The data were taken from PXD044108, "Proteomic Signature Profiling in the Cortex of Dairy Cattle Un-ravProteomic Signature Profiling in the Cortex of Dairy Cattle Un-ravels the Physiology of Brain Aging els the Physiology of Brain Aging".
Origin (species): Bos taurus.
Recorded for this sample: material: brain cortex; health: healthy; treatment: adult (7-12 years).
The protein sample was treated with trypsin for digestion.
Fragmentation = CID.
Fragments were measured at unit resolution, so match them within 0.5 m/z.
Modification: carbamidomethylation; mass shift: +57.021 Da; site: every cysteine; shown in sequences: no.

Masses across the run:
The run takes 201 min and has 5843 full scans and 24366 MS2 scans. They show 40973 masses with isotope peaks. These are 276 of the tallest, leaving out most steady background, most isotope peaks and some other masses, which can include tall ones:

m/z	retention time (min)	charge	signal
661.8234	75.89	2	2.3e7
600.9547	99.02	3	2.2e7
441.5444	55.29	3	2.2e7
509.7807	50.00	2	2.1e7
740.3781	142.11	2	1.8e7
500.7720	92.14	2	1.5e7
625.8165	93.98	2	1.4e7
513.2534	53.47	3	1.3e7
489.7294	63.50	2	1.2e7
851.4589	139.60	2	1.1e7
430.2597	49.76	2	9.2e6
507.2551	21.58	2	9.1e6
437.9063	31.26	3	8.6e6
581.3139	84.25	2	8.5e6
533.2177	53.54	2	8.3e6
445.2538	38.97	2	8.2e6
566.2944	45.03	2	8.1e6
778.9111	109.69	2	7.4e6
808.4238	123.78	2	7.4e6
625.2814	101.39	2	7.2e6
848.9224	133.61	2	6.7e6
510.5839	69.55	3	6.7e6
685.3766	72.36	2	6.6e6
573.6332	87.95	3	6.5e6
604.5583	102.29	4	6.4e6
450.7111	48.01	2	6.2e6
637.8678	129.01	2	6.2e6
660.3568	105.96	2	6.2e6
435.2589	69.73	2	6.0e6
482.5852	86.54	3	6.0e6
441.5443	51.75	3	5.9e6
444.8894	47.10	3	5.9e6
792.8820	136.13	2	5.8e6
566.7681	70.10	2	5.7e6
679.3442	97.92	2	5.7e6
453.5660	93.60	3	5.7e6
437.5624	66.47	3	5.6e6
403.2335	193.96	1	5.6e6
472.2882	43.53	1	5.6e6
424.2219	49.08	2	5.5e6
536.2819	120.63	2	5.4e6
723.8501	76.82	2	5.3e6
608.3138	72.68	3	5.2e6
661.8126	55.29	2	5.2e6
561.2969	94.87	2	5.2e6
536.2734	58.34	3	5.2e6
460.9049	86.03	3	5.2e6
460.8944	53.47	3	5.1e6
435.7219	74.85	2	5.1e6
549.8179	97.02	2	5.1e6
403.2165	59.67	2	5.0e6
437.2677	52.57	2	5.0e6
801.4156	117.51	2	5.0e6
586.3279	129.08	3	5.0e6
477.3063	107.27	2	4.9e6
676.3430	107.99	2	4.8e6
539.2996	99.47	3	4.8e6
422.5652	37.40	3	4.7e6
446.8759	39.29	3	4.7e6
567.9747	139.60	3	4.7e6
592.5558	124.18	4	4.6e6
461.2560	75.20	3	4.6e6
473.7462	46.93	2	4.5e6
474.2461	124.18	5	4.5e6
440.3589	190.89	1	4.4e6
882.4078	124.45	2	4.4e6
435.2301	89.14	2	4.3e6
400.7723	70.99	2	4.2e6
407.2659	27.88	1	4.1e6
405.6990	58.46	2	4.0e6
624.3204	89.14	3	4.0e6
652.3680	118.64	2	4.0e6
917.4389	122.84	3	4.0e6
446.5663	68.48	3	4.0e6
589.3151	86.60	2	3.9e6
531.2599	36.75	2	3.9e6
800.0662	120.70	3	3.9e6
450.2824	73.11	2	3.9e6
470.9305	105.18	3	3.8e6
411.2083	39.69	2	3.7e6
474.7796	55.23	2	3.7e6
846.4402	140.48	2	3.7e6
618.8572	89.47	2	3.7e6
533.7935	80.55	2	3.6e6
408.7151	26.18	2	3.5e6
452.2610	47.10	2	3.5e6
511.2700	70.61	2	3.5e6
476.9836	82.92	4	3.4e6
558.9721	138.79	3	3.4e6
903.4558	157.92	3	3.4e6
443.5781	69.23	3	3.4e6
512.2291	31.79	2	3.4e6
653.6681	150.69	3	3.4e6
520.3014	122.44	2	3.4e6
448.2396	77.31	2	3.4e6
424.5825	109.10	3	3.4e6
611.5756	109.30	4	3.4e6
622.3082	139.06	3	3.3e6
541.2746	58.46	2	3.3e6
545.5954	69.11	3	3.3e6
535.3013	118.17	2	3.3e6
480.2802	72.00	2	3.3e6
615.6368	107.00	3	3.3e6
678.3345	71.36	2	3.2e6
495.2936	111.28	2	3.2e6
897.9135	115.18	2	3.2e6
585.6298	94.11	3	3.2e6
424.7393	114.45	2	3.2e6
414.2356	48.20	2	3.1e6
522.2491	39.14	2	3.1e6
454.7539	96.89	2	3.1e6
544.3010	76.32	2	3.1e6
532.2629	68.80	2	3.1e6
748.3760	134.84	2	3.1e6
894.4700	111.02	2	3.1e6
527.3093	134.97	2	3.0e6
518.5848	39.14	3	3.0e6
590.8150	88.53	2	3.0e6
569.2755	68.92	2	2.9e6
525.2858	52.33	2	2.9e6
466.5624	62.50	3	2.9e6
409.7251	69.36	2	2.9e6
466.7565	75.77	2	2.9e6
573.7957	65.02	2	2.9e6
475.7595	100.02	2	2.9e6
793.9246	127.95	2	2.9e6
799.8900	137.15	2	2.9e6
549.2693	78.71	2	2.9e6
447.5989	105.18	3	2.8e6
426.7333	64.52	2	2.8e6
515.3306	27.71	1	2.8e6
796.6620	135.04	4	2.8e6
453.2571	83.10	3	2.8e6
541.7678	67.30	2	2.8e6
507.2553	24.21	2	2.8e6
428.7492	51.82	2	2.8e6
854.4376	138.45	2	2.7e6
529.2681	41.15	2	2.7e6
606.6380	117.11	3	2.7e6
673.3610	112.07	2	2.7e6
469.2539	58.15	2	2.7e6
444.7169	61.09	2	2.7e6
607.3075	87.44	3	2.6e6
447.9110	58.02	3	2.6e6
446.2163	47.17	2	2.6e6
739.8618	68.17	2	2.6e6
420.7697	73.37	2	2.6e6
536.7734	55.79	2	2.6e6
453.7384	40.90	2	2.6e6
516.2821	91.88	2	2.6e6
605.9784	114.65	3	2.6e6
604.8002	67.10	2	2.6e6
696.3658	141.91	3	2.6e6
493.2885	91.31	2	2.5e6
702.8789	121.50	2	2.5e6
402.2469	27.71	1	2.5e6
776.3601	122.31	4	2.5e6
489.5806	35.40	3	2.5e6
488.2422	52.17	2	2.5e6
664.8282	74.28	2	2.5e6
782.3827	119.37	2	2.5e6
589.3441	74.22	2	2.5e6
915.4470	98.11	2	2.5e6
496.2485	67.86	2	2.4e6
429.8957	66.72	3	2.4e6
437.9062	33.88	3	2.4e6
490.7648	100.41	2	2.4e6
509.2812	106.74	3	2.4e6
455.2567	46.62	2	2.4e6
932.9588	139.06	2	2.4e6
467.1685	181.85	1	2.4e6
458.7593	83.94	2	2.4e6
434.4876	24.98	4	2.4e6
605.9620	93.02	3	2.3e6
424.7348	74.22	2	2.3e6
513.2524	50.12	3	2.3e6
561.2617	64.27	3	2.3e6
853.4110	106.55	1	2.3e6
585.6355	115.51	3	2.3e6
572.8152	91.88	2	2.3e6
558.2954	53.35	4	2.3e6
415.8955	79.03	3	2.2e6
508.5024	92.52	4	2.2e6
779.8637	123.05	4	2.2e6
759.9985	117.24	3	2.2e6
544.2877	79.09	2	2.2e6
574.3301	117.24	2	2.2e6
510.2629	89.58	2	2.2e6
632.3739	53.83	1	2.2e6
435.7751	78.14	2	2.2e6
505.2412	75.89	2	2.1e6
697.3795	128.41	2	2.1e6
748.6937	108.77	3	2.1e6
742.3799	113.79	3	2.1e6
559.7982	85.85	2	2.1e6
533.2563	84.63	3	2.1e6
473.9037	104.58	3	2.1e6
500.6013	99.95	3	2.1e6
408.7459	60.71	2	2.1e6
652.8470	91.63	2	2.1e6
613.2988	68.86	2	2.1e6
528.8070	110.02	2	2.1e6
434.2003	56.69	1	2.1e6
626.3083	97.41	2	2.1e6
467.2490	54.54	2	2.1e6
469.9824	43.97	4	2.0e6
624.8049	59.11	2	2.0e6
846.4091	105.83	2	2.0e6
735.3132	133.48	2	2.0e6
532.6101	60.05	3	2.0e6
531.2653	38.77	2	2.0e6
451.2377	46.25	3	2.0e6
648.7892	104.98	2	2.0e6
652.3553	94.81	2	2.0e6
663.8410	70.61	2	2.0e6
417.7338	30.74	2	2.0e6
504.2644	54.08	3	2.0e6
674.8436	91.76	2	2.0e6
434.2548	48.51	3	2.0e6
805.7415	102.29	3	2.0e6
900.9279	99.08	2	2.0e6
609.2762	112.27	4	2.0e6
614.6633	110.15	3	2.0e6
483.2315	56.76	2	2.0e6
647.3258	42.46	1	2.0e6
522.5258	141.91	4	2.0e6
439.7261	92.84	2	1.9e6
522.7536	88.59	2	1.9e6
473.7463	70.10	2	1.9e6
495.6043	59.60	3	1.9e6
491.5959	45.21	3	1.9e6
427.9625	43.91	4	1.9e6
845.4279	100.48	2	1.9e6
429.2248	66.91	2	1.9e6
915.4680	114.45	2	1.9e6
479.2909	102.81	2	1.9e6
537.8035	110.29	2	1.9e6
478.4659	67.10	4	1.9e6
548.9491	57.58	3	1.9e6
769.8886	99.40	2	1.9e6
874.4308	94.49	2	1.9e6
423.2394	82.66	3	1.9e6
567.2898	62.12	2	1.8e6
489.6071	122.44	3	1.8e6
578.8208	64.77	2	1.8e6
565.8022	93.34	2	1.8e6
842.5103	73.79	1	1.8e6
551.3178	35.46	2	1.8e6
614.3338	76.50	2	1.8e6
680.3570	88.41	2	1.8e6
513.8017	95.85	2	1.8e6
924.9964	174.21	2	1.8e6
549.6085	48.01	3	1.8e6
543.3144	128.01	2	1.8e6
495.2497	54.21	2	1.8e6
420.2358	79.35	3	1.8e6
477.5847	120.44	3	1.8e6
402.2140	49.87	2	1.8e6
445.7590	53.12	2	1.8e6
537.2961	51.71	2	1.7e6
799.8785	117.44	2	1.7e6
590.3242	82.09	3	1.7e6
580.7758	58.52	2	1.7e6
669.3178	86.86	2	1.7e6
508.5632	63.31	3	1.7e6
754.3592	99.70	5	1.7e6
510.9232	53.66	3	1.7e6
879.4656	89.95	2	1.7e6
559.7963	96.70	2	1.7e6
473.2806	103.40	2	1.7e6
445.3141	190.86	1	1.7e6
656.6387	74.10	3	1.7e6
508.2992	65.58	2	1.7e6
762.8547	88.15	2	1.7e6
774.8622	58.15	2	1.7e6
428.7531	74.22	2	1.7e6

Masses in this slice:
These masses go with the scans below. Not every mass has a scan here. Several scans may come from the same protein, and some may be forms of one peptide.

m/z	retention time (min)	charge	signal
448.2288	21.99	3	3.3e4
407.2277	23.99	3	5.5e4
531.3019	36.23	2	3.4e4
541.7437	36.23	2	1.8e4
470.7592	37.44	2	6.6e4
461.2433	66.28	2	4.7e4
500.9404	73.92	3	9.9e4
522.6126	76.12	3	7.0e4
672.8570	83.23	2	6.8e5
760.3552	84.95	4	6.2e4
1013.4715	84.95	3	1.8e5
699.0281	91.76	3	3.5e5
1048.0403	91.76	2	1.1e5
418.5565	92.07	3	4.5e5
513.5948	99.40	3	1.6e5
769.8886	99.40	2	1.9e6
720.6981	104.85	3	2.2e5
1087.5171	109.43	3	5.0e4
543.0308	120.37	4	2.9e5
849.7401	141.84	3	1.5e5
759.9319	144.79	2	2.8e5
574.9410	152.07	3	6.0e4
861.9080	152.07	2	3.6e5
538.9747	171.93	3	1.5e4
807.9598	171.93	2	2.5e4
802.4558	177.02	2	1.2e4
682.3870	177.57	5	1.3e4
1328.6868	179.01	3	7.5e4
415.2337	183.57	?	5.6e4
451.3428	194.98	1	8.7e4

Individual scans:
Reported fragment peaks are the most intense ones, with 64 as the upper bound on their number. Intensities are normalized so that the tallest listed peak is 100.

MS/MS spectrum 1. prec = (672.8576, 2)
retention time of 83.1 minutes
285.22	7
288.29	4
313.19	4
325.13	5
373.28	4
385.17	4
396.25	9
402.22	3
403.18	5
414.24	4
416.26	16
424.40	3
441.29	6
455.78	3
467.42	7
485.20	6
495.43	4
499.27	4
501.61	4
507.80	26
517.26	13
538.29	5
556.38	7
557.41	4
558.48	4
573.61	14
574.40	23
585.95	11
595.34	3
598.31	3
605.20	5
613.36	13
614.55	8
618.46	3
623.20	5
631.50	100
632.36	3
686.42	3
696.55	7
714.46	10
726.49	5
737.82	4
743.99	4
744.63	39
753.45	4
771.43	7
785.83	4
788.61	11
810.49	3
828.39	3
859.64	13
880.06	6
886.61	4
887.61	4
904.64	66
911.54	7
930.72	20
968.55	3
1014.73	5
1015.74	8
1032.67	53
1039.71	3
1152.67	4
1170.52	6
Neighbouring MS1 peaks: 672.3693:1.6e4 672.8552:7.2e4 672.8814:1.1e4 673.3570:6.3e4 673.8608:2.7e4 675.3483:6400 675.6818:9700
Shortlist:
  VGGVQCLGGTGALR, 0.99
Fragment matches:
| m/z | ion |
|---|---|
| 285.22 | a4 |
| 288.29 | y2 |
| 313.19 | b4 |
| 416.26 | y4 |
| 424.40 | b5-NH3 |
| 441.29 | b5 |
| 507.80 | y10-H2O(2+) |
| 517.26 | y5 |
| 556.38 | y6-H2O |
| 574.40 | y6 |
| 585.95 | y12-H2O(2+) |
| 613.36 | y7-H2O |
| 631.50 | y7 |
| 632.36 | y7 iso1 |
| 696.55 | b7-H2O |
| 714.46 | b7 |
| 726.49 | y8-H2O |
| 744.63 | y8 |
| 753.45 | b8-H2O |
| 771.43 | b8 |
| 810.49 | b9-H2O |
| 828.39 | b9 |
| 886.61 | y9-H2O |
| 904.64 | y9 |
| 911.54 | b10-H2O |
| 968.55 | b11-H2O |
| 1014.73 | y10-H2O |
| 1032.67 | y10 |
| 1039.71 | b12-H2O |
| 1152.67 | b13-H2O |

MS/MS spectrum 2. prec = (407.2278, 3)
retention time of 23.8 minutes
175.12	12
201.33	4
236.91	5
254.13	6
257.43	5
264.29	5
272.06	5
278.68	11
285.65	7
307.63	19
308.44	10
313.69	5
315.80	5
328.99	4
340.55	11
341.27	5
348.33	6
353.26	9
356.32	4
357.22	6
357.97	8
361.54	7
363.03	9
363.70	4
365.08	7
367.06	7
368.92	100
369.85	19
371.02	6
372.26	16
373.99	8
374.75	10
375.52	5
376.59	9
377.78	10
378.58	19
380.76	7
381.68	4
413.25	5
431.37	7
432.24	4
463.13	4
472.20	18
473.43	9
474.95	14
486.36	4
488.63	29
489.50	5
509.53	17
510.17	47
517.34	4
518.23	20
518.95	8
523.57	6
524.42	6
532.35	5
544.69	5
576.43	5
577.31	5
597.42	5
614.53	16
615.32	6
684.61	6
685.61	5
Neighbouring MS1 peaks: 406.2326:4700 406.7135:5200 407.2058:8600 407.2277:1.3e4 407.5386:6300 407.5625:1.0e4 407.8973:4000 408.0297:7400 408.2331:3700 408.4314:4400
Shortlist:
  RDSPPPPARAR, 0.70
Fragment matches:
| m/z | ion |
|---|---|
| 175.12 | y1 |
| 272.06 | b2 |
| 474.95 | y9(2+) |

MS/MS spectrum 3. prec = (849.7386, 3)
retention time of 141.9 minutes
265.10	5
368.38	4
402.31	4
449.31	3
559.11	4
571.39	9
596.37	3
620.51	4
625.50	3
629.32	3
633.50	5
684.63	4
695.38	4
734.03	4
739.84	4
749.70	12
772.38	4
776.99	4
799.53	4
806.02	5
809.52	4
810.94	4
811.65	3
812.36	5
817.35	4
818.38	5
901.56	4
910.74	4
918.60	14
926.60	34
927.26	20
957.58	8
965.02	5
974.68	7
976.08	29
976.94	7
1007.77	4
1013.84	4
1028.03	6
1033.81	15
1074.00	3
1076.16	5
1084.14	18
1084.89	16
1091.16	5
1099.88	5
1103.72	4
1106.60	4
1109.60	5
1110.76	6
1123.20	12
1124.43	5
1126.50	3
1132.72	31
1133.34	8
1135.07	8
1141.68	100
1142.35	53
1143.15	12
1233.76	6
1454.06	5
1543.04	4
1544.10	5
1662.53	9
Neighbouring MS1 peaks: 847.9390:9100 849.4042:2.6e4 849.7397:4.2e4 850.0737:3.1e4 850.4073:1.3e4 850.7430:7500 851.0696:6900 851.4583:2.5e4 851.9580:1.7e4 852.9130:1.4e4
Shortlist:
  TYDTDVPLVLMNSFNTDEDTKK at M+1, 0.75
  TYDTDVPLVLMN[Deamidated]SFNTDEDTKK, 0.05
Either deamidation, or the instrument picked a heavier isotope.
Fragment matches, taking the likeliest candidate:
| m/z | ion |
|---|---|
| 265.10 | b2 |
| 368.38 | y6(2+) |
| 596.37 | b5 |
| 620.51 | y5 |
| 695.38 | b6 |
| 818.38 | y7-H2O |
| 926.60 | y16(2+) |
| 976.08 | y17(2+) |
| 1033.81 | y18(2+) |
| 1084.14 | y19(2+) |
| 1132.72 | y20-H2O(2+) |
| 1141.68 | y20(2+) |

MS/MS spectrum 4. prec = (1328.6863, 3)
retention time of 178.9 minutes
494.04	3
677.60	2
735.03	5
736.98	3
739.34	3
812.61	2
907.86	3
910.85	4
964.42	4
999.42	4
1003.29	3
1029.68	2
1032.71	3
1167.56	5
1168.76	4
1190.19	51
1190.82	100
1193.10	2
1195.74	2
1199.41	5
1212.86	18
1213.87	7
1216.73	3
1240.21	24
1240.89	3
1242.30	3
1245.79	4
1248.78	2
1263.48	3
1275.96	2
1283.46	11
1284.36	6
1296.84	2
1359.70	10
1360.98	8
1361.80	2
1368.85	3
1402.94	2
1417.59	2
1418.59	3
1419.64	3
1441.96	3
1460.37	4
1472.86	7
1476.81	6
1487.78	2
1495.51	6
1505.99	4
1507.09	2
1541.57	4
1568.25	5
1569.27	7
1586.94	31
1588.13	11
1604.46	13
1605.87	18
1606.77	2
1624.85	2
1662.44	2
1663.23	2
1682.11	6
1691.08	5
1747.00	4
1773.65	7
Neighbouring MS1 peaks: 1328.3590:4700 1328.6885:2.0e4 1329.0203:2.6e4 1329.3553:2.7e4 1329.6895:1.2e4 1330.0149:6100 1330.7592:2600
Shortlist:
  FEDVLGLEEESLGSVPAPACALLLLFPLTAQHEN[Deamidated]FR, 0.35
  FEDVLGLEEESLGSVPAPACALLLLFPLTAQ[Deamidated]HENFR, 0.20
These differ only in where the modification sits.
Fragment matches, taking the likeliest candidate:
| m/z | ion |
|---|---|
| 1032.71 | b9 |
| 1190.82 | y21(2+) |
| 1195.74 | y10-H2O |
| 1240.21 | y22(2+) |
| 1248.78 | b11 |
| 1283.46 | y23(2+) |
| 1359.70 | y25-H2O(2+) |
| 1368.85 | y25(2+) |
| 1487.78 | b14-H2O |
| 1505.99 | b14 |
| 1507.09 | b14 iso1 |
| 1541.57 | y28(2+) |
| 1586.94 | y13 |
| 1588.13 | y13 iso1 |
| 1605.87 | y29(2+) |
| 1662.44 | y30(2+) |
| 1691.08 | y31(2+) |

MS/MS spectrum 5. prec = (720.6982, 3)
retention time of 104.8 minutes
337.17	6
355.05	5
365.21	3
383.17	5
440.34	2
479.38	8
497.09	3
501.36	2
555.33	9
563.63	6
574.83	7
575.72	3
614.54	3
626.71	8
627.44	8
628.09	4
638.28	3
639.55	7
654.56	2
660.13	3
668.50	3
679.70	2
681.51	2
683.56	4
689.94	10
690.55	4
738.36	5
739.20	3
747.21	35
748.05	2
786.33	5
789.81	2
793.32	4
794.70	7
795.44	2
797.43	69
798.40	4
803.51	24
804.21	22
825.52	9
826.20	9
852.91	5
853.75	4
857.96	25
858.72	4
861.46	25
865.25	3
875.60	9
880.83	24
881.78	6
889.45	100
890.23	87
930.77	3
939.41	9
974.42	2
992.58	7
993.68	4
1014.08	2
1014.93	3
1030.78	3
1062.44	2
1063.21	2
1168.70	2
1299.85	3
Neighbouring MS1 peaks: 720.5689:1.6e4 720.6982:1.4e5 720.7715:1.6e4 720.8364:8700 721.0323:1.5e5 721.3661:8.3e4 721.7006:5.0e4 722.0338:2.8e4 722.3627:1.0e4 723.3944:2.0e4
Shortlist:
  [Gln->pyro-Glu]-QATVGDINTERPGMLDFKGK, 0.99
Fragment matches:
| m/z | ion |
|---|---|
| 365.21 | b4-H2O |
| 383.17 | b4 |
| 440.34 | b5 |
| 479.38 | y4 |
| 555.33 | b6 |
| 626.71 | y17(3+) |
| 639.55 | y11(2+) |
| 668.50 | b7 |
| 689.94 | y12(2+) |
| 747.21 | y13(2+) |
| 803.51 | y14(2+) |
| 880.83 | y16-H2O(2+) or y16-NH3(2+) |
| 889.45 | y16(2+) |
| 939.41 | y17(2+) |
| 992.58 | y9 |
| 993.68 | y9 iso1 |
| 1168.70 | b11 |

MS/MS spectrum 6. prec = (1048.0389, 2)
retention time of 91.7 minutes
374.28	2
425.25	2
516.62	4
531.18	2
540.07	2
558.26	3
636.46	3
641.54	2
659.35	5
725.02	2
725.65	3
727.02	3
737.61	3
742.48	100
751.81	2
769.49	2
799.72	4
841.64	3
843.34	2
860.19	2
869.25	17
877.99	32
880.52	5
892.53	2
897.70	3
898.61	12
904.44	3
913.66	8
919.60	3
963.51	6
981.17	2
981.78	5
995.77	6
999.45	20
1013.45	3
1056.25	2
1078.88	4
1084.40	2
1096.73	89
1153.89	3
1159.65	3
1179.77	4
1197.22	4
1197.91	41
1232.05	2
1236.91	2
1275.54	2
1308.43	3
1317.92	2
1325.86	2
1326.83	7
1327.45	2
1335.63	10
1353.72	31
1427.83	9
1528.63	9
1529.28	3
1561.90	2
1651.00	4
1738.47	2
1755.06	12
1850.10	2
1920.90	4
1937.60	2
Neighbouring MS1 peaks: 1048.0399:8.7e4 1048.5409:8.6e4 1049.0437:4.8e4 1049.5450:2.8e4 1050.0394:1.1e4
Shortlist:
  VGLAPETTETPTGVPEAAQAR, 0.99
Fragment matches:
| m/z | ion |
|---|---|
| 374.28 | y3 |
| 516.62 | y5 |
| 742.48 | y7 |
| 769.49 | b8 |
| 841.64 | y8 |
| 869.25 | y17-H2O(2+) |
| 877.99 | y17(2+) |
| 898.61 | y9 or b9 |
| 913.66 | y18(2+) |
| 999.45 | y10 or b10 |
| 1096.73 | y11 |
| 1197.91 | y12 |
| 1326.83 | y13 |
| 1335.63 | b14-H2O |
| 1353.72 | b14 |
| 1427.83 | y14 |
| 1528.63 | y15 |
| 1561.90 | b16-H2O |
| 1651.00 | b17 |
| 1755.06 | y17 |
| 1850.10 | b19 |

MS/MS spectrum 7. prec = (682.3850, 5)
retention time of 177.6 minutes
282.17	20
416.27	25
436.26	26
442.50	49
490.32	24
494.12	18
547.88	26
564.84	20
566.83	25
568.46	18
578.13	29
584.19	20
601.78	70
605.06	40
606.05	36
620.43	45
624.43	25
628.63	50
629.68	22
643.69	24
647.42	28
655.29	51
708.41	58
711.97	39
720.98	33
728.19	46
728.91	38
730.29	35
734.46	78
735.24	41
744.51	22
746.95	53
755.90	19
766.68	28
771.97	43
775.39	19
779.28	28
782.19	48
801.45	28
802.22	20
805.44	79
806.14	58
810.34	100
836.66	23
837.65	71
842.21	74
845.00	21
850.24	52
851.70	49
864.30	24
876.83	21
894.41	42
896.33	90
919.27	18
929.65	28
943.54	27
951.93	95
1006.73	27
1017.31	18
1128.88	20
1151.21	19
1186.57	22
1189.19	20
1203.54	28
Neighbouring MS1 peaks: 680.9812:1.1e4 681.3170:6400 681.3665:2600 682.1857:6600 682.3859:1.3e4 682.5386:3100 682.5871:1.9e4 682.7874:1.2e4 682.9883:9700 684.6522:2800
Shortlist:
  AVLSKEYGFVILTGAASFLMVTHLAIN[Deamidated]VSKAR, 0.25
  AVLSKEYGFVILTGAASFLMVTHLAINVSKAR at M+1, 0.10
Either deamidation, or the instrument picked a heavier isotope.
Fragment matches, taking the likeliest candidate:
| m/z | ion |
|---|---|
| 547.88 | b10(2+) |
| 620.43 | y17(3+) |
| 720.98 | y13(2+) |
| 734.46 | y21(3+) |
| 775.39 | b15(2+) |
| 805.44 | y23(3+) |
| 894.41 | y16(2+) |

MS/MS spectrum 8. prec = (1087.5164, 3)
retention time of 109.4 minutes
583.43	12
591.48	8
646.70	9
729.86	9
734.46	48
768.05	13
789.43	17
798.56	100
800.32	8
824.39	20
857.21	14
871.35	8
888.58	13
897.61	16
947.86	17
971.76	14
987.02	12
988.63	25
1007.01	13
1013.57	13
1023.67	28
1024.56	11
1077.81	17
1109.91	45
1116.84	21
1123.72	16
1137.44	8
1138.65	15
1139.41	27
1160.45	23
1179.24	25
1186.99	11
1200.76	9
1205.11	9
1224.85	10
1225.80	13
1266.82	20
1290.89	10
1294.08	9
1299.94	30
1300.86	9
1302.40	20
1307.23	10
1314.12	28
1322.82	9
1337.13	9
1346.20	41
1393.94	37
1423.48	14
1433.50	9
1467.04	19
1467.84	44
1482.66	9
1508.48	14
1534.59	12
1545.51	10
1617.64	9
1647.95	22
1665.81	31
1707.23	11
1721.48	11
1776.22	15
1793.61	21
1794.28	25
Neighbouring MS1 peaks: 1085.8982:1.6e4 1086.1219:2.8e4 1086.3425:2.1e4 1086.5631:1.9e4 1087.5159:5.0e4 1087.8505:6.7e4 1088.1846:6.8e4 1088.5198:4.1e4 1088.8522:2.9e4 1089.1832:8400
Shortlist:
  TGSPQVPAGVSDEPETLQPAPDVMGAPGDSEPK, 0.90
Fragment matches:
| m/z | ion |
|---|---|
| 734.46 | y15(2+) |
| 768.05 | b16-H2O(2+) |
| 798.56 | y16(2+) |
| 800.32 | y8 |
| 888.58 | b18-H2O(2+) |
| 897.61 | b18(2+) |
| 988.63 | y10 |
| 1137.44 | b23(2+) |
| 1225.80 | b13 |
| 1266.82 | b26(2+) |
| 1299.94 | y13 |
| 1300.86 | y13 iso1 |
| 1322.82 | b14 |
| 1346.20 | y27(2+) |
| 1467.84 | y15 |
| 1508.48 | y30(2+) |
| 1647.95 | b17-H2O |
| 1665.81 | b17 |

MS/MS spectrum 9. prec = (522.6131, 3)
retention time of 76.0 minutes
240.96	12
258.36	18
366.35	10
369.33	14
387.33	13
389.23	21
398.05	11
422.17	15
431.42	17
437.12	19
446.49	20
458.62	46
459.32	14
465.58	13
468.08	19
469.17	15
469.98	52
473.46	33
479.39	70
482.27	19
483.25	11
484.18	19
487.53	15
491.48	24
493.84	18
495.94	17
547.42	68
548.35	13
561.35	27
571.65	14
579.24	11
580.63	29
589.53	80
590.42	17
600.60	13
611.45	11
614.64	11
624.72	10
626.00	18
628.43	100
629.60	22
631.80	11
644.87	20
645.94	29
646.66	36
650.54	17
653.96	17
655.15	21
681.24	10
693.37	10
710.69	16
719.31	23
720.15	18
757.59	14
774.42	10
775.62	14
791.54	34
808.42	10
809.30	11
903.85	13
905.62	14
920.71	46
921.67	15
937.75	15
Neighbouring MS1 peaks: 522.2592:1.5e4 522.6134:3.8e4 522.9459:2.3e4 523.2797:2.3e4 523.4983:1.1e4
Shortlist:
  TRIQEYEKELEK, 0.99
Fragment matches:
| m/z | ion |
|---|---|
| 389.23 | y3 |
| 469.98 | y7(2+) |
| 589.53 | b9(2+) |
| 611.45 | b5-NH3 |
| 628.43 | b5 |
| 629.60 | b5 iso1 |
| 645.94 | b10(2+) or y10-H2O(2+) |
| 646.66 | y5 |
| 655.15 | y10(2+) |
| 710.69 | b11(2+) |
| 775.62 | y6 |
| 791.54 | b6 |
| 920.71 | b7 |
| 921.67 | b7 iso1 |

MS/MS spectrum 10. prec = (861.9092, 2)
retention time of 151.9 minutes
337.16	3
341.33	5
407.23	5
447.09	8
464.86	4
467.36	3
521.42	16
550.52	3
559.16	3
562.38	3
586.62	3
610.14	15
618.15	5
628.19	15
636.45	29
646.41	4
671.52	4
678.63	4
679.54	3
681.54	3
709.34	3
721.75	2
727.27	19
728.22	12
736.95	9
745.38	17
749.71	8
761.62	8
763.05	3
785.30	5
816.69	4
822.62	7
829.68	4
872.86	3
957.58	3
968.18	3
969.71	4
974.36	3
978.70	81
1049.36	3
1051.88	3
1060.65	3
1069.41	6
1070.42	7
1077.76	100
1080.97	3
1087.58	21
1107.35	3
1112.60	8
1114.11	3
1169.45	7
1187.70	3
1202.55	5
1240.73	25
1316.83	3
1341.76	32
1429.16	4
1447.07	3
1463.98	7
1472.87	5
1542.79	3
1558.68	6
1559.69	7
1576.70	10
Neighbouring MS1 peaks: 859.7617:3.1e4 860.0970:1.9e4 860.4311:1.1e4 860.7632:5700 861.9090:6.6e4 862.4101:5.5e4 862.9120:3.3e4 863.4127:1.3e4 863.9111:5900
Shortlist:
  SYMTYVDNIDNFLK, 0.99
Fragment matches:
| m/z | ion |
|---|---|
| 407.23 | y3 |
| 521.42 | y4 |
| 636.45 | y5 |
| 646.41 | b5 |
| 671.52 | y11(2+) |
| 727.27 | b6-H2O |
| 736.95 | y12(2+) |
| 745.38 | b6 |
| 749.71 | y6 |
| 957.58 | b8-NH3 |
| 974.36 | b8 |
| 978.70 | y8 |
| 1060.65 | y9-NH3 |
| 1077.76 | y9 |
| 1087.58 | b9 |
| 1202.55 | b10 |
| 1240.73 | y10 |
| 1341.76 | y11 |
| 1472.87 | y12 |
| 1559.69 | b13-NH3 |
| 1576.70 | b13 |

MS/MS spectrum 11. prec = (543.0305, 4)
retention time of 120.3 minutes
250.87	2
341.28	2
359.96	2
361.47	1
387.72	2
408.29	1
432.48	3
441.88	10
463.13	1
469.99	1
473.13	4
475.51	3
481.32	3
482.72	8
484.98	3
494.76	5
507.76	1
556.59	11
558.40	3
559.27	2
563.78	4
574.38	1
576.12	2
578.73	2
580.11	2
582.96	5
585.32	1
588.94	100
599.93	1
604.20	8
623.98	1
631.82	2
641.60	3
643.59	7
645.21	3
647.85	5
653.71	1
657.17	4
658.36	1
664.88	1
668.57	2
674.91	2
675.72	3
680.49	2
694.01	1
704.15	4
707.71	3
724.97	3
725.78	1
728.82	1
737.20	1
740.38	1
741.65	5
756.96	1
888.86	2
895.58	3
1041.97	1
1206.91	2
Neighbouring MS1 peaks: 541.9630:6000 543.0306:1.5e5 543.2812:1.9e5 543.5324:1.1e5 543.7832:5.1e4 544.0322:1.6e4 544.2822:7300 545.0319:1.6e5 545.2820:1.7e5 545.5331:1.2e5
Shortlist:
  KEFSPFGSIASAKVMLEDGR, 0.30
  QVLTNKSHLWNEEEVWR at M+1, 0.15
The evidence is split between these peptides.
Fragment matches, taking the likeliest candidate:
| m/z | ion |
|---|---|
| 588.94 | y11(2+) |
| 645.21 | y12(2+) |

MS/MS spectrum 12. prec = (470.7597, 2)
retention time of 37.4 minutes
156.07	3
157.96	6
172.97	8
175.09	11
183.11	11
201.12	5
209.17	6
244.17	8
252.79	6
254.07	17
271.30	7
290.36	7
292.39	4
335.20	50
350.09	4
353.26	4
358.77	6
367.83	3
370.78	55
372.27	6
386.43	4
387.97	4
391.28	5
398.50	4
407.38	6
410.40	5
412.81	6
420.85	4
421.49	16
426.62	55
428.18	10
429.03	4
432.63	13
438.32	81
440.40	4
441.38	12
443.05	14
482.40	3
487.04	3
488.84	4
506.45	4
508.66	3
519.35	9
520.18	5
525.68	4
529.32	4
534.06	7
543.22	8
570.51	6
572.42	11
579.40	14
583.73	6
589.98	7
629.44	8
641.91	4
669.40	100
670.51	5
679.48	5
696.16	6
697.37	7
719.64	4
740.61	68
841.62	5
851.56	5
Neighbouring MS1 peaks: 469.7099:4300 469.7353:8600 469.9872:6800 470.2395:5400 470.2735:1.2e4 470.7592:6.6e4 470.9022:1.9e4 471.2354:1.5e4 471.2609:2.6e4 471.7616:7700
Shortlist:
  VTAPEAQPK, 0.99
Fragment matches:
| m/z | ion |
|---|---|
| 183.11 | b2-H2O |
| 201.12 | b2 |
| 254.07 | b3-H2O |
| 335.20 | y6(2+) |
| 370.78 | y7(2+) |
| 372.27 | y3 |
| 421.49 | y8(2+) |
| 443.05 | y4 |
| 572.42 | y5 |
| 669.40 | y6 |
| 670.51 | y6 iso1 |
| 679.48 | b7-H2O |
| 697.37 | b7 |
| 740.61 | y7 |

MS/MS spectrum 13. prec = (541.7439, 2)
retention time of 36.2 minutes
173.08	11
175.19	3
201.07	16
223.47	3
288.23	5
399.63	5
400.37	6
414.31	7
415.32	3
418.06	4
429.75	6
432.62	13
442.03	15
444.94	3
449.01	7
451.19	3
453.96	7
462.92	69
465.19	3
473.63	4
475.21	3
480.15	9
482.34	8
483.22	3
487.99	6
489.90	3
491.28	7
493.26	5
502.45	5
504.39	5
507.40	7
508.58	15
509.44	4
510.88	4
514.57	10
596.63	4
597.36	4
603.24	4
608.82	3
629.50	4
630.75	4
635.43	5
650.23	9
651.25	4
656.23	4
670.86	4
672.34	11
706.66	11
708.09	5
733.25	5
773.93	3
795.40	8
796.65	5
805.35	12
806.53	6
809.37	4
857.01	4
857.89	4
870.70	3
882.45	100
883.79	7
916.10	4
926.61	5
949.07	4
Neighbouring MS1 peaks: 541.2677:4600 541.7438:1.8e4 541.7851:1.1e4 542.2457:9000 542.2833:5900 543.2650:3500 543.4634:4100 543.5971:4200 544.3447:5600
Shortlist:
  TVSGSEESMR, 0.99
Fragment matches:
| m/z | ion |
|---|---|
| 173.08 | a2 |
| 175.19 | y1 |
| 201.07 | b2 |
| 414.31 | b5-H2O |
| 415.32 | b5-H2O iso1 |
| 442.03 | y8(2+) |
| 482.34 | y9-H2O(2+) |
| 672.34 | b7-H2O |
| 795.40 | y7 |
| 882.45 | y8 |

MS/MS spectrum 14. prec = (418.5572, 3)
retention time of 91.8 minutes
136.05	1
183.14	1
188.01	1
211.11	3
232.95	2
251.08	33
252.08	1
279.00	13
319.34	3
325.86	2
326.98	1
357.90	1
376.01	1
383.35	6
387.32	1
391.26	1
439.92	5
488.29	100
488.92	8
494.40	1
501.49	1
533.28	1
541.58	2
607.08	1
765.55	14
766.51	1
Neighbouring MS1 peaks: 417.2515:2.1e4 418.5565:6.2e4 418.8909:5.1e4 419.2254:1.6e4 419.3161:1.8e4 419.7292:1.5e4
Shortlist:
  DYPLPDVAHVK, 0.80
Fragment matches:
| m/z | ion |
|---|---|
| 251.08 | a2 |
| 279.00 | b2 |
| 439.92 | y8(2+) |
| 488.29 | y9(2+) |
| 765.55 | y7 |
| 766.51 | y7 iso1 |

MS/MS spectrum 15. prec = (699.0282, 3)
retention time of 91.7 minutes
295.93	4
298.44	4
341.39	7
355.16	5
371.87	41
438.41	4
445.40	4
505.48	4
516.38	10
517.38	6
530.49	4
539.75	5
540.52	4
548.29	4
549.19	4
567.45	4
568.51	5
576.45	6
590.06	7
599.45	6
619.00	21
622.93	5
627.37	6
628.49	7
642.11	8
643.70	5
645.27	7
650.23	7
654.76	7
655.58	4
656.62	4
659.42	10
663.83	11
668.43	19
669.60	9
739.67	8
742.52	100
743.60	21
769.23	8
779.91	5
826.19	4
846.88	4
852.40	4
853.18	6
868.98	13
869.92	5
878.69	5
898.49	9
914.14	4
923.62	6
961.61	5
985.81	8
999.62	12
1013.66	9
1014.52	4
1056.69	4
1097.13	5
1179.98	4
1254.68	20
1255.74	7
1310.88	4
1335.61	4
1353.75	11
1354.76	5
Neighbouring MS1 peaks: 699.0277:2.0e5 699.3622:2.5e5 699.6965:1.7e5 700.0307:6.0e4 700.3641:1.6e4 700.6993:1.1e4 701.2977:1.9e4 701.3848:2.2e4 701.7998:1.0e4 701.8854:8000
The same neutral mass as scan 6, in a different charge state and at about the same time. Shared peaks include that scan's b14, y5 and y7.
Shortlist:
  VGLAPETTETPTGVPEAAQAR, 0.99
Fragment matches:
| m/z | ion |
|---|---|
| 341.39 | b4 |
| 371.87 | y7(2+) |
| 438.41 | b5 |
| 445.40 | y4 |
| 516.38 | y5 |
| 567.45 | b6 |
| 619.00 | b13-H2O(2+) |
| 627.37 | y6-H2O |
| 663.83 | y13(2+) |
| 668.43 | b7 |
| 669.60 | b7 iso1 |
| 742.52 | y7 |
| 743.60 | y7 iso1 |
| 868.98 | y17-H2O(2+) |
| 898.49 | y9 or b9 |
| 999.62 | y10 or b10 |
| 1254.68 | b13 |
| 1255.74 | b13 iso1 |
| 1353.75 | b14 |
| 1354.76 | b14 iso1 |

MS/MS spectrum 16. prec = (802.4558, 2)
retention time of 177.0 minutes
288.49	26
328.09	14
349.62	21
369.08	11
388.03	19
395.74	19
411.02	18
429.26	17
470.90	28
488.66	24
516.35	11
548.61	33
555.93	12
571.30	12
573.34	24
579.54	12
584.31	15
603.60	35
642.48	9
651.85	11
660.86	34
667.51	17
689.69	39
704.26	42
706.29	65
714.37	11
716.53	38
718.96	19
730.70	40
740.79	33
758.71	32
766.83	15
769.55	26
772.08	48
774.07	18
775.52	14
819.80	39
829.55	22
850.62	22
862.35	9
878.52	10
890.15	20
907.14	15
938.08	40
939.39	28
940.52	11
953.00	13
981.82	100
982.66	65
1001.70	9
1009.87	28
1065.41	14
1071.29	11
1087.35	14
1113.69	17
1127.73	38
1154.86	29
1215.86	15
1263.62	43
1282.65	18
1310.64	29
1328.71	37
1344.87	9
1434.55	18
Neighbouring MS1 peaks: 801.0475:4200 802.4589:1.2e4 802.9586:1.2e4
Shortlist:
  SEFIGLQLLDVLTR, 0.99
Fragment matches:
| m/z | ion |
|---|---|
| 516.35 | b5-H2O |
| 603.60 | y5 |
| 716.53 | y6 |
| 775.52 | b7 |
| 829.55 | y7 |
| 1001.70 | b9 |
| 1127.73 | y10 |
| 1215.86 | b11 |
| 1328.71 | b12 |

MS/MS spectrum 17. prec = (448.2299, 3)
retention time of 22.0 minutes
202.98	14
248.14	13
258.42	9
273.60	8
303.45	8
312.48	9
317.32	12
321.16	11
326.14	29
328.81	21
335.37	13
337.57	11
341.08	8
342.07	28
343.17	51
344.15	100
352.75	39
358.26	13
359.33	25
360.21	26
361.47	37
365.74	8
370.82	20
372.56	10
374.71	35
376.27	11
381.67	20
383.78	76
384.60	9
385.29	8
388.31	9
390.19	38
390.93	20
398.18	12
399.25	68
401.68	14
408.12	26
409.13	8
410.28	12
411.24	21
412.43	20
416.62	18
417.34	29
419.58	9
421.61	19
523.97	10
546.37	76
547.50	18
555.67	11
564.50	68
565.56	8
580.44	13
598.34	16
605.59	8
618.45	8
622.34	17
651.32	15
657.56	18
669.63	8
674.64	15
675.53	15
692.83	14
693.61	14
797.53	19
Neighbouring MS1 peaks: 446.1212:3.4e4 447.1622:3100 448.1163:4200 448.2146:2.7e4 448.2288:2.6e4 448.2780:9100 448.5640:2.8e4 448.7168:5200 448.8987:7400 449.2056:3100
Shortlist:
  SQHTGSAQVAQTK, 0.99
Fragment matches:
| m/z | ion |
|---|---|
| 248.14 | y2 |
| 335.37 | b7(2+) |
| 376.27 | y3 |
| 390.19 | b8-H2O(2+) |
| 399.25 | b8(2+) |
| 546.37 | y5 |
| 547.50 | y5 iso1 |
| 564.50 | y11(2+) |
| 598.34 | b6 |
| 797.53 | b8 |

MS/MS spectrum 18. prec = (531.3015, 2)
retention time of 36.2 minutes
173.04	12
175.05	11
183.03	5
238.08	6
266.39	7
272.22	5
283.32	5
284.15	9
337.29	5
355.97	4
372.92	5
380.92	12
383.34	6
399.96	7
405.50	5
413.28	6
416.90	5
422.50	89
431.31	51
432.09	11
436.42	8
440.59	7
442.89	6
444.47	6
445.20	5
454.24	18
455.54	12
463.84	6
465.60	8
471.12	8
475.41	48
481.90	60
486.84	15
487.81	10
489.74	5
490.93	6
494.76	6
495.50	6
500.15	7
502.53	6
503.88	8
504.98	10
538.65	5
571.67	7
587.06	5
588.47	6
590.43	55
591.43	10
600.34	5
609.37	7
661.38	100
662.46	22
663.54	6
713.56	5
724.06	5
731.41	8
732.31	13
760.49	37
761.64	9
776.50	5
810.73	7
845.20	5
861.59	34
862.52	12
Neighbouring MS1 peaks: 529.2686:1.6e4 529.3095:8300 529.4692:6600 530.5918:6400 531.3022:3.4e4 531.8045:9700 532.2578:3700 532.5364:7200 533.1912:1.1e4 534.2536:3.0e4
Shortlist:
  VTTVADATKR, 0.99
Fragment matches:
| m/z | ion |
|---|---|
| 175.05 | y1 |
| 284.15 | b3-H2O |
| 380.92 | y7(2+) |
| 383.34 | b4-H2O |
| 422.50 | y8-H2O(2+) |
| 431.31 | y8(2+) |
| 475.41 | y4 |
| 481.90 | y9(2+) |
| 590.43 | y5 |
| 591.43 | y5 iso1 |
| 661.38 | y6 |
| 662.46 | y6 iso1 |
| 760.49 | y7 |
| 761.64 | y7 iso1 |
| 861.59 | y8 |
| 862.52 | y8 iso1 |

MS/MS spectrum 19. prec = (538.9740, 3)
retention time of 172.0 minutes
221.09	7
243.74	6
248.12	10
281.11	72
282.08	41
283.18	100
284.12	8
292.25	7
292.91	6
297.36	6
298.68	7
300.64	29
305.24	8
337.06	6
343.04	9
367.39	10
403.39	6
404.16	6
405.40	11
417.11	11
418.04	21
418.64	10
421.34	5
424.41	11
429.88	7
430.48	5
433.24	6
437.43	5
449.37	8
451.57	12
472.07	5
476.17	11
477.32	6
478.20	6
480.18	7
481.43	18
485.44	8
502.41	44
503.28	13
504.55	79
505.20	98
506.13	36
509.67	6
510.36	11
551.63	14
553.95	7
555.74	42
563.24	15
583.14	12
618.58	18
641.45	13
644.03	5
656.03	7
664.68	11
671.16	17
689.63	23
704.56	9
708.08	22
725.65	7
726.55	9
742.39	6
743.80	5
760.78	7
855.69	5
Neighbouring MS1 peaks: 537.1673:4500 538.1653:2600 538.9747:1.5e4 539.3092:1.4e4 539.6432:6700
Shortlist:
  SLSALGNVIAALAEGTK, 0.99
Fragment matches:
| m/z | ion |
|---|---|
| 248.12 | y2 |
| 305.24 | y3 |
| 437.43 | y9(2+) |
| 505.20 | y5 |
| 506.13 | y5 iso1 |
| 555.74 | b12(2+) |
| 618.58 | y6 |
| 664.68 | y14(2+) |
| 689.63 | y7 |
| 708.08 | y15(2+) |
| 760.78 | y8 |
| 855.69 | b9 |

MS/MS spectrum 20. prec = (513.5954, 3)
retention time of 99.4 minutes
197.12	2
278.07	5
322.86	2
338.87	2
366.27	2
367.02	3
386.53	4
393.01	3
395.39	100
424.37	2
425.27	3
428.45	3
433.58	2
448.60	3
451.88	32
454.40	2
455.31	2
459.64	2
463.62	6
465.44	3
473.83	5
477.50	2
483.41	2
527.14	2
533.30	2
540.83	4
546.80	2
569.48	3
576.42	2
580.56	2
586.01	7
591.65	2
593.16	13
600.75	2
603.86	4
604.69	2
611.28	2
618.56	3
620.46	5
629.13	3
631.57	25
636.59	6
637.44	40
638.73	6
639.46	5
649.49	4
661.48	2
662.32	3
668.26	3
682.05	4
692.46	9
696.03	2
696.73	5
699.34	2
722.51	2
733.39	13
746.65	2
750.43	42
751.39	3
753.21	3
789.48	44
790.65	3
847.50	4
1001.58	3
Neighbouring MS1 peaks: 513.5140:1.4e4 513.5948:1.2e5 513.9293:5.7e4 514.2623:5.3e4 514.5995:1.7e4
Shortlist:
  YNPYVLPVQCTGK, 0.99
Fragment matches:
| m/z | ion |
|---|---|
| 278.07 | b2 |
| 395.39 | y7(2+) |
| 424.37 | b7(2+) |
| 451.88 | y8(2+) |
| 473.83 | b8(2+) |
| 593.16 | y5 |
| 631.57 | y11(2+) |
| 637.44 | b5 |
| 692.46 | y6 |
| 733.39 | b6-NH3 |
| 750.43 | b6 |
| 751.39 | b6 iso1 |
| 789.48 | y7 |
| 790.65 | y7 iso1 |
| 847.50 | b7 |
| 1001.58 | y9 |

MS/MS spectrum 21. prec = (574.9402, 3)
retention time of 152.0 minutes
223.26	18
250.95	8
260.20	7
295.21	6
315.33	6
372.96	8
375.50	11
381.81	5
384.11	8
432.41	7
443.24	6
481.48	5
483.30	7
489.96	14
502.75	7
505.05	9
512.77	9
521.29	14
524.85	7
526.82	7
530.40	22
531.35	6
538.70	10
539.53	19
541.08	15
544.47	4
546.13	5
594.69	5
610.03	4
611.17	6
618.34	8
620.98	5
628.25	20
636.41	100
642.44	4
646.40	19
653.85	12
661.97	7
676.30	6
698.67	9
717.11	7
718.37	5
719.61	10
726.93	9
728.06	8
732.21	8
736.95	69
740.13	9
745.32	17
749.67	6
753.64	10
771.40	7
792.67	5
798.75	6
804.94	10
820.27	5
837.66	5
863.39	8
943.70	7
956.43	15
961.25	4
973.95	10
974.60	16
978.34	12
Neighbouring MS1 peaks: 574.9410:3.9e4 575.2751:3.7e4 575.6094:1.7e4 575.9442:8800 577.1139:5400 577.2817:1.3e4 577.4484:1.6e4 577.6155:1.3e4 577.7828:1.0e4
The same neutral mass as scan 10, at another charge and at about the same time. Recurring here: scan 10's b5, b6, y4, y5, y8 and y12(2+).
Shortlist:
  SYMTYVDNIDNFLK, 0.99
Fragment matches:
| m/z | ion |
|---|---|
| 250.95 | b2 |
| 260.20 | y2 |
| 375.50 | y6(2+) |
| 432.41 | y7(2+) |
| 483.30 | b4 |
| 489.96 | y8(2+) |
| 521.29 | y4 |
| 530.40 | y9-H2O(2+) |
| 539.53 | y9(2+) |
| 620.98 | y10(2+) |
| 628.25 | b5-H2O |
| 636.41 | y5 |
| 646.40 | b5 |
| 736.95 | y12(2+) |
| 745.32 | b6 |
| 863.39 | y7 |
| 956.43 | b8-H2O |
| 978.34 | y8 |

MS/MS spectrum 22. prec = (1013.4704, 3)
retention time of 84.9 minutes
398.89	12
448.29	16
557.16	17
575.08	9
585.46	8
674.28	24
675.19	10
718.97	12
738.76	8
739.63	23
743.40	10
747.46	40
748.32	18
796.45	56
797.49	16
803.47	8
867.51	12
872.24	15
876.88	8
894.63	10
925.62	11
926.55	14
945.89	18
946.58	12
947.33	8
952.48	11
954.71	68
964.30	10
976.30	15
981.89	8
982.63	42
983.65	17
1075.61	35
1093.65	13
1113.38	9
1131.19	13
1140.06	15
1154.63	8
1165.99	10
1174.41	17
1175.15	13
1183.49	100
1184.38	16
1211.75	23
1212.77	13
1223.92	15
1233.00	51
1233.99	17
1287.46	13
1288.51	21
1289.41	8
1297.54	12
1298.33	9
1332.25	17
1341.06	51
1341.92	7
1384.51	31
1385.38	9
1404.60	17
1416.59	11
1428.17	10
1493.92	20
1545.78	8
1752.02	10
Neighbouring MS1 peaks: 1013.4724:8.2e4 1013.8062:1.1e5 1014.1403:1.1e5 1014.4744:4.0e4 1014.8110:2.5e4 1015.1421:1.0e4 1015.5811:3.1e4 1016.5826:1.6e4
Shortlist:
  [Acetyl]-AASSSEVSEIKGVEEGPQTQGEGPGHSEGR, 0.99
Fragment matches:
| m/z | ion |
|---|---|
| 398.89 | y8(2+) |
| 448.29 | y4 |
| 585.46 | y5 |
| 674.28 | b7 |
| 675.19 | b7 iso1 |
| 718.97 | y14(2+) |
| 738.76 | y15-H2O(2+) |
| 739.63 | y7 |
| 743.40 | b8-H2O |
| 747.46 | y15(2+) |
| 796.45 | y8 |
| 797.49 | y8 iso1 |
| 925.62 | y9 |
| 952.48 | y28(3+) |
| 954.71 | y19(2+) |
| 982.63 | y10 |
| 983.65 | y10 iso1 |
| 1093.65 | y11-NH3 |
| 1113.38 | b22-H2O(2+) |
| 1174.41 | y23-H2O(2+) |
| 1183.49 | y23(2+) |
| 1211.75 | y12 |
| 1212.77 | y12 iso1 |
| 1223.92 | y24-H2O(2+) |
| 1233.00 | y24(2+) |
| 1287.46 | b26-H2O(2+) |
| 1297.54 | y25(2+) |
| 1341.06 | y26(2+) |
| 1384.51 | y27(2+) |
| 1404.60 | b28(2+) |
| 1493.92 | y15 |
| 1545.78 | b15 |
| 1752.02 | y17 |

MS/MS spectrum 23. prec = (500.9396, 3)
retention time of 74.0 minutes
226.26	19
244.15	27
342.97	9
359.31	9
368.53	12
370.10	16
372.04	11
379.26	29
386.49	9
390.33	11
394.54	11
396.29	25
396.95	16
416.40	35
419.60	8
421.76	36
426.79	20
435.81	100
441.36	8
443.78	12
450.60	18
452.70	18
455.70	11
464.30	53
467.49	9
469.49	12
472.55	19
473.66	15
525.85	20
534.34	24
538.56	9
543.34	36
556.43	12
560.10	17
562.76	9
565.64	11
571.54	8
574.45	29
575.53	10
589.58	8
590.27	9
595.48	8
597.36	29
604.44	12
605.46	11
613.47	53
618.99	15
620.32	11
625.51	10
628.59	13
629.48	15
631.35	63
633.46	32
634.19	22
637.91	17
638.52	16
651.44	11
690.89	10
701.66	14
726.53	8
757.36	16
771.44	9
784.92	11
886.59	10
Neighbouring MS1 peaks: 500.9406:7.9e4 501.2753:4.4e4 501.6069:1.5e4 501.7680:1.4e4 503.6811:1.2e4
Against scan 1, the neutral mass is about 156.10 Da heavier. Recurring here: scan 1's y4, y6 and y7. Moved by the same mass: scan 1's b5 to 597.36 (b6 here).
Shortlist:
  RVGGVQCLGGTGALR, 0.99
Fragment matches:
| m/z | ion |
|---|---|
| 359.31 | y3 |
| 370.10 | b4 or b7-H2O(2+) |
| 379.26 | b7(2+) |
| 416.40 | y4 |
| 435.81 | b8(2+) |
| 452.70 | y9(2+) |
| 464.30 | b9(2+) |
| 543.34 | b11(2+) |
| 571.54 | b12(2+) |
| 574.45 | y6 |
| 575.53 | y6 iso1 |
| 597.36 | b6 |
| 631.35 | y7 |
| 757.36 | b7 |

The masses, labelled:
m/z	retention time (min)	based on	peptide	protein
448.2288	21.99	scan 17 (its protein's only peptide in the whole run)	SQHTGSAQVAQTK	DDX1 (rests on one peptide)
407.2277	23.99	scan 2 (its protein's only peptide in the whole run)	RDSPPPPARAR (uncertain)	PAK4, if the peptide is right (rests on one peptide)
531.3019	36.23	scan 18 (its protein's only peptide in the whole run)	VTTVADATKR	Ig-like domain-containing protein (F1MZ44) (rests on one peptide)
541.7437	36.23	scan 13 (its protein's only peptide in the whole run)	TVSGSEESMR	OPALIN (rests on one peptide)
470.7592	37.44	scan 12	VTAPEAQPK	SLC24A2
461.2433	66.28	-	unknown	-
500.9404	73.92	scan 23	RVGGVQCLGGTGALR	GOT1
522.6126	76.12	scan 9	TRIQEYEKELEK	ATP5PD
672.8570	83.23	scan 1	VGGVQCLGGTGALR	GOT1
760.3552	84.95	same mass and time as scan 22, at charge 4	[Acetyl]-AASSSEVSEIKGVEEGPQTQGEGPGHSEGR	PRRT2
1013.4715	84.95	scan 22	[Acetyl]-AASSSEVSEIKGVEEGPQTQGEGPGHSEGR	PRRT2
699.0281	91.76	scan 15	VGLAPETTETPTGVPEAAQAR	PRRT2
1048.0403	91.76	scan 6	VGLAPETTETPTGVPEAAQAR	PRRT2
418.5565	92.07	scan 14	DYPLPDVAHVK (uncertain)	COX4I1, if the peptide is right
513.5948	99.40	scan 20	YNPYVLPVQCTGK	ATP1B1
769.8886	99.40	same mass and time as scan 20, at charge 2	YNPYVLPVQCTGK	ATP1B1
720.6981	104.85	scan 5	[Gln->pyro-Glu]-QATVGDINTERPGMLDFKGK	DBI
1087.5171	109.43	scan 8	TGSPQVPAGVSDEPETLQPAPDVMGAPGDSEPK	PRRT2
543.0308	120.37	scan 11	KEFSPFGSIASAKVMLEDGR (only a guess)	a variant or close relative of PABPC1, if the peptide is right
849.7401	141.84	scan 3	TYDTDVPLVLMNSFNTDEDTKK at M+1 (uncertain)	UGP2
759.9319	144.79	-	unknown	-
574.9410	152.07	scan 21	SYMTYVDNIDNFLK	ATP1B1
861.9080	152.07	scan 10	SYMTYVDNIDNFLK	ATP1B1
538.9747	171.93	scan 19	SLSALGNVIAALAEGTK	KIF5C
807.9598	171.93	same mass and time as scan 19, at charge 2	SLSALGNVIAALAEGTK	KIF5C
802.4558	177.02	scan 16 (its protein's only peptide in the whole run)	SEFIGLQLLDVLTR	INF2 (rests on one peptide)
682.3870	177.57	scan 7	AVLSKEYGFVILTGAASFLMVTHLAIN[Deamidated]VSKAR (only a guess)	MGST3, if the peptide is right
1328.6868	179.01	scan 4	FEDVLGLEEESLGSVPAPACALLLLFPLTAQHEN[Deamidated]FR (only a guess)	a variant or close relative of UCHL1, if the peptide is right
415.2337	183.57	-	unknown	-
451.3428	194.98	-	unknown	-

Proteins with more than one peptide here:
- Scans 1 and 23: 2 peptides of Aspartate aminotransferase, cytoplasmic (GOT1, P33097). These scans cover residues 100-114 of its 413 residues.
- Scans 6, 8, 15 and 22: 3 peptides of PAXIP1 associated glutamate rich protein 1 (PRRT2, A0AAA9TQS6). These scans cover residues 77-160 of its 474 residues.
- Scans 10, 20 and 21: 2 peptides of Sodium/potassium-transporting ATPase subunit beta (ATP1B1, G3MWR4). These scans cover residues 97-110 and 204-216 of its 303 residues.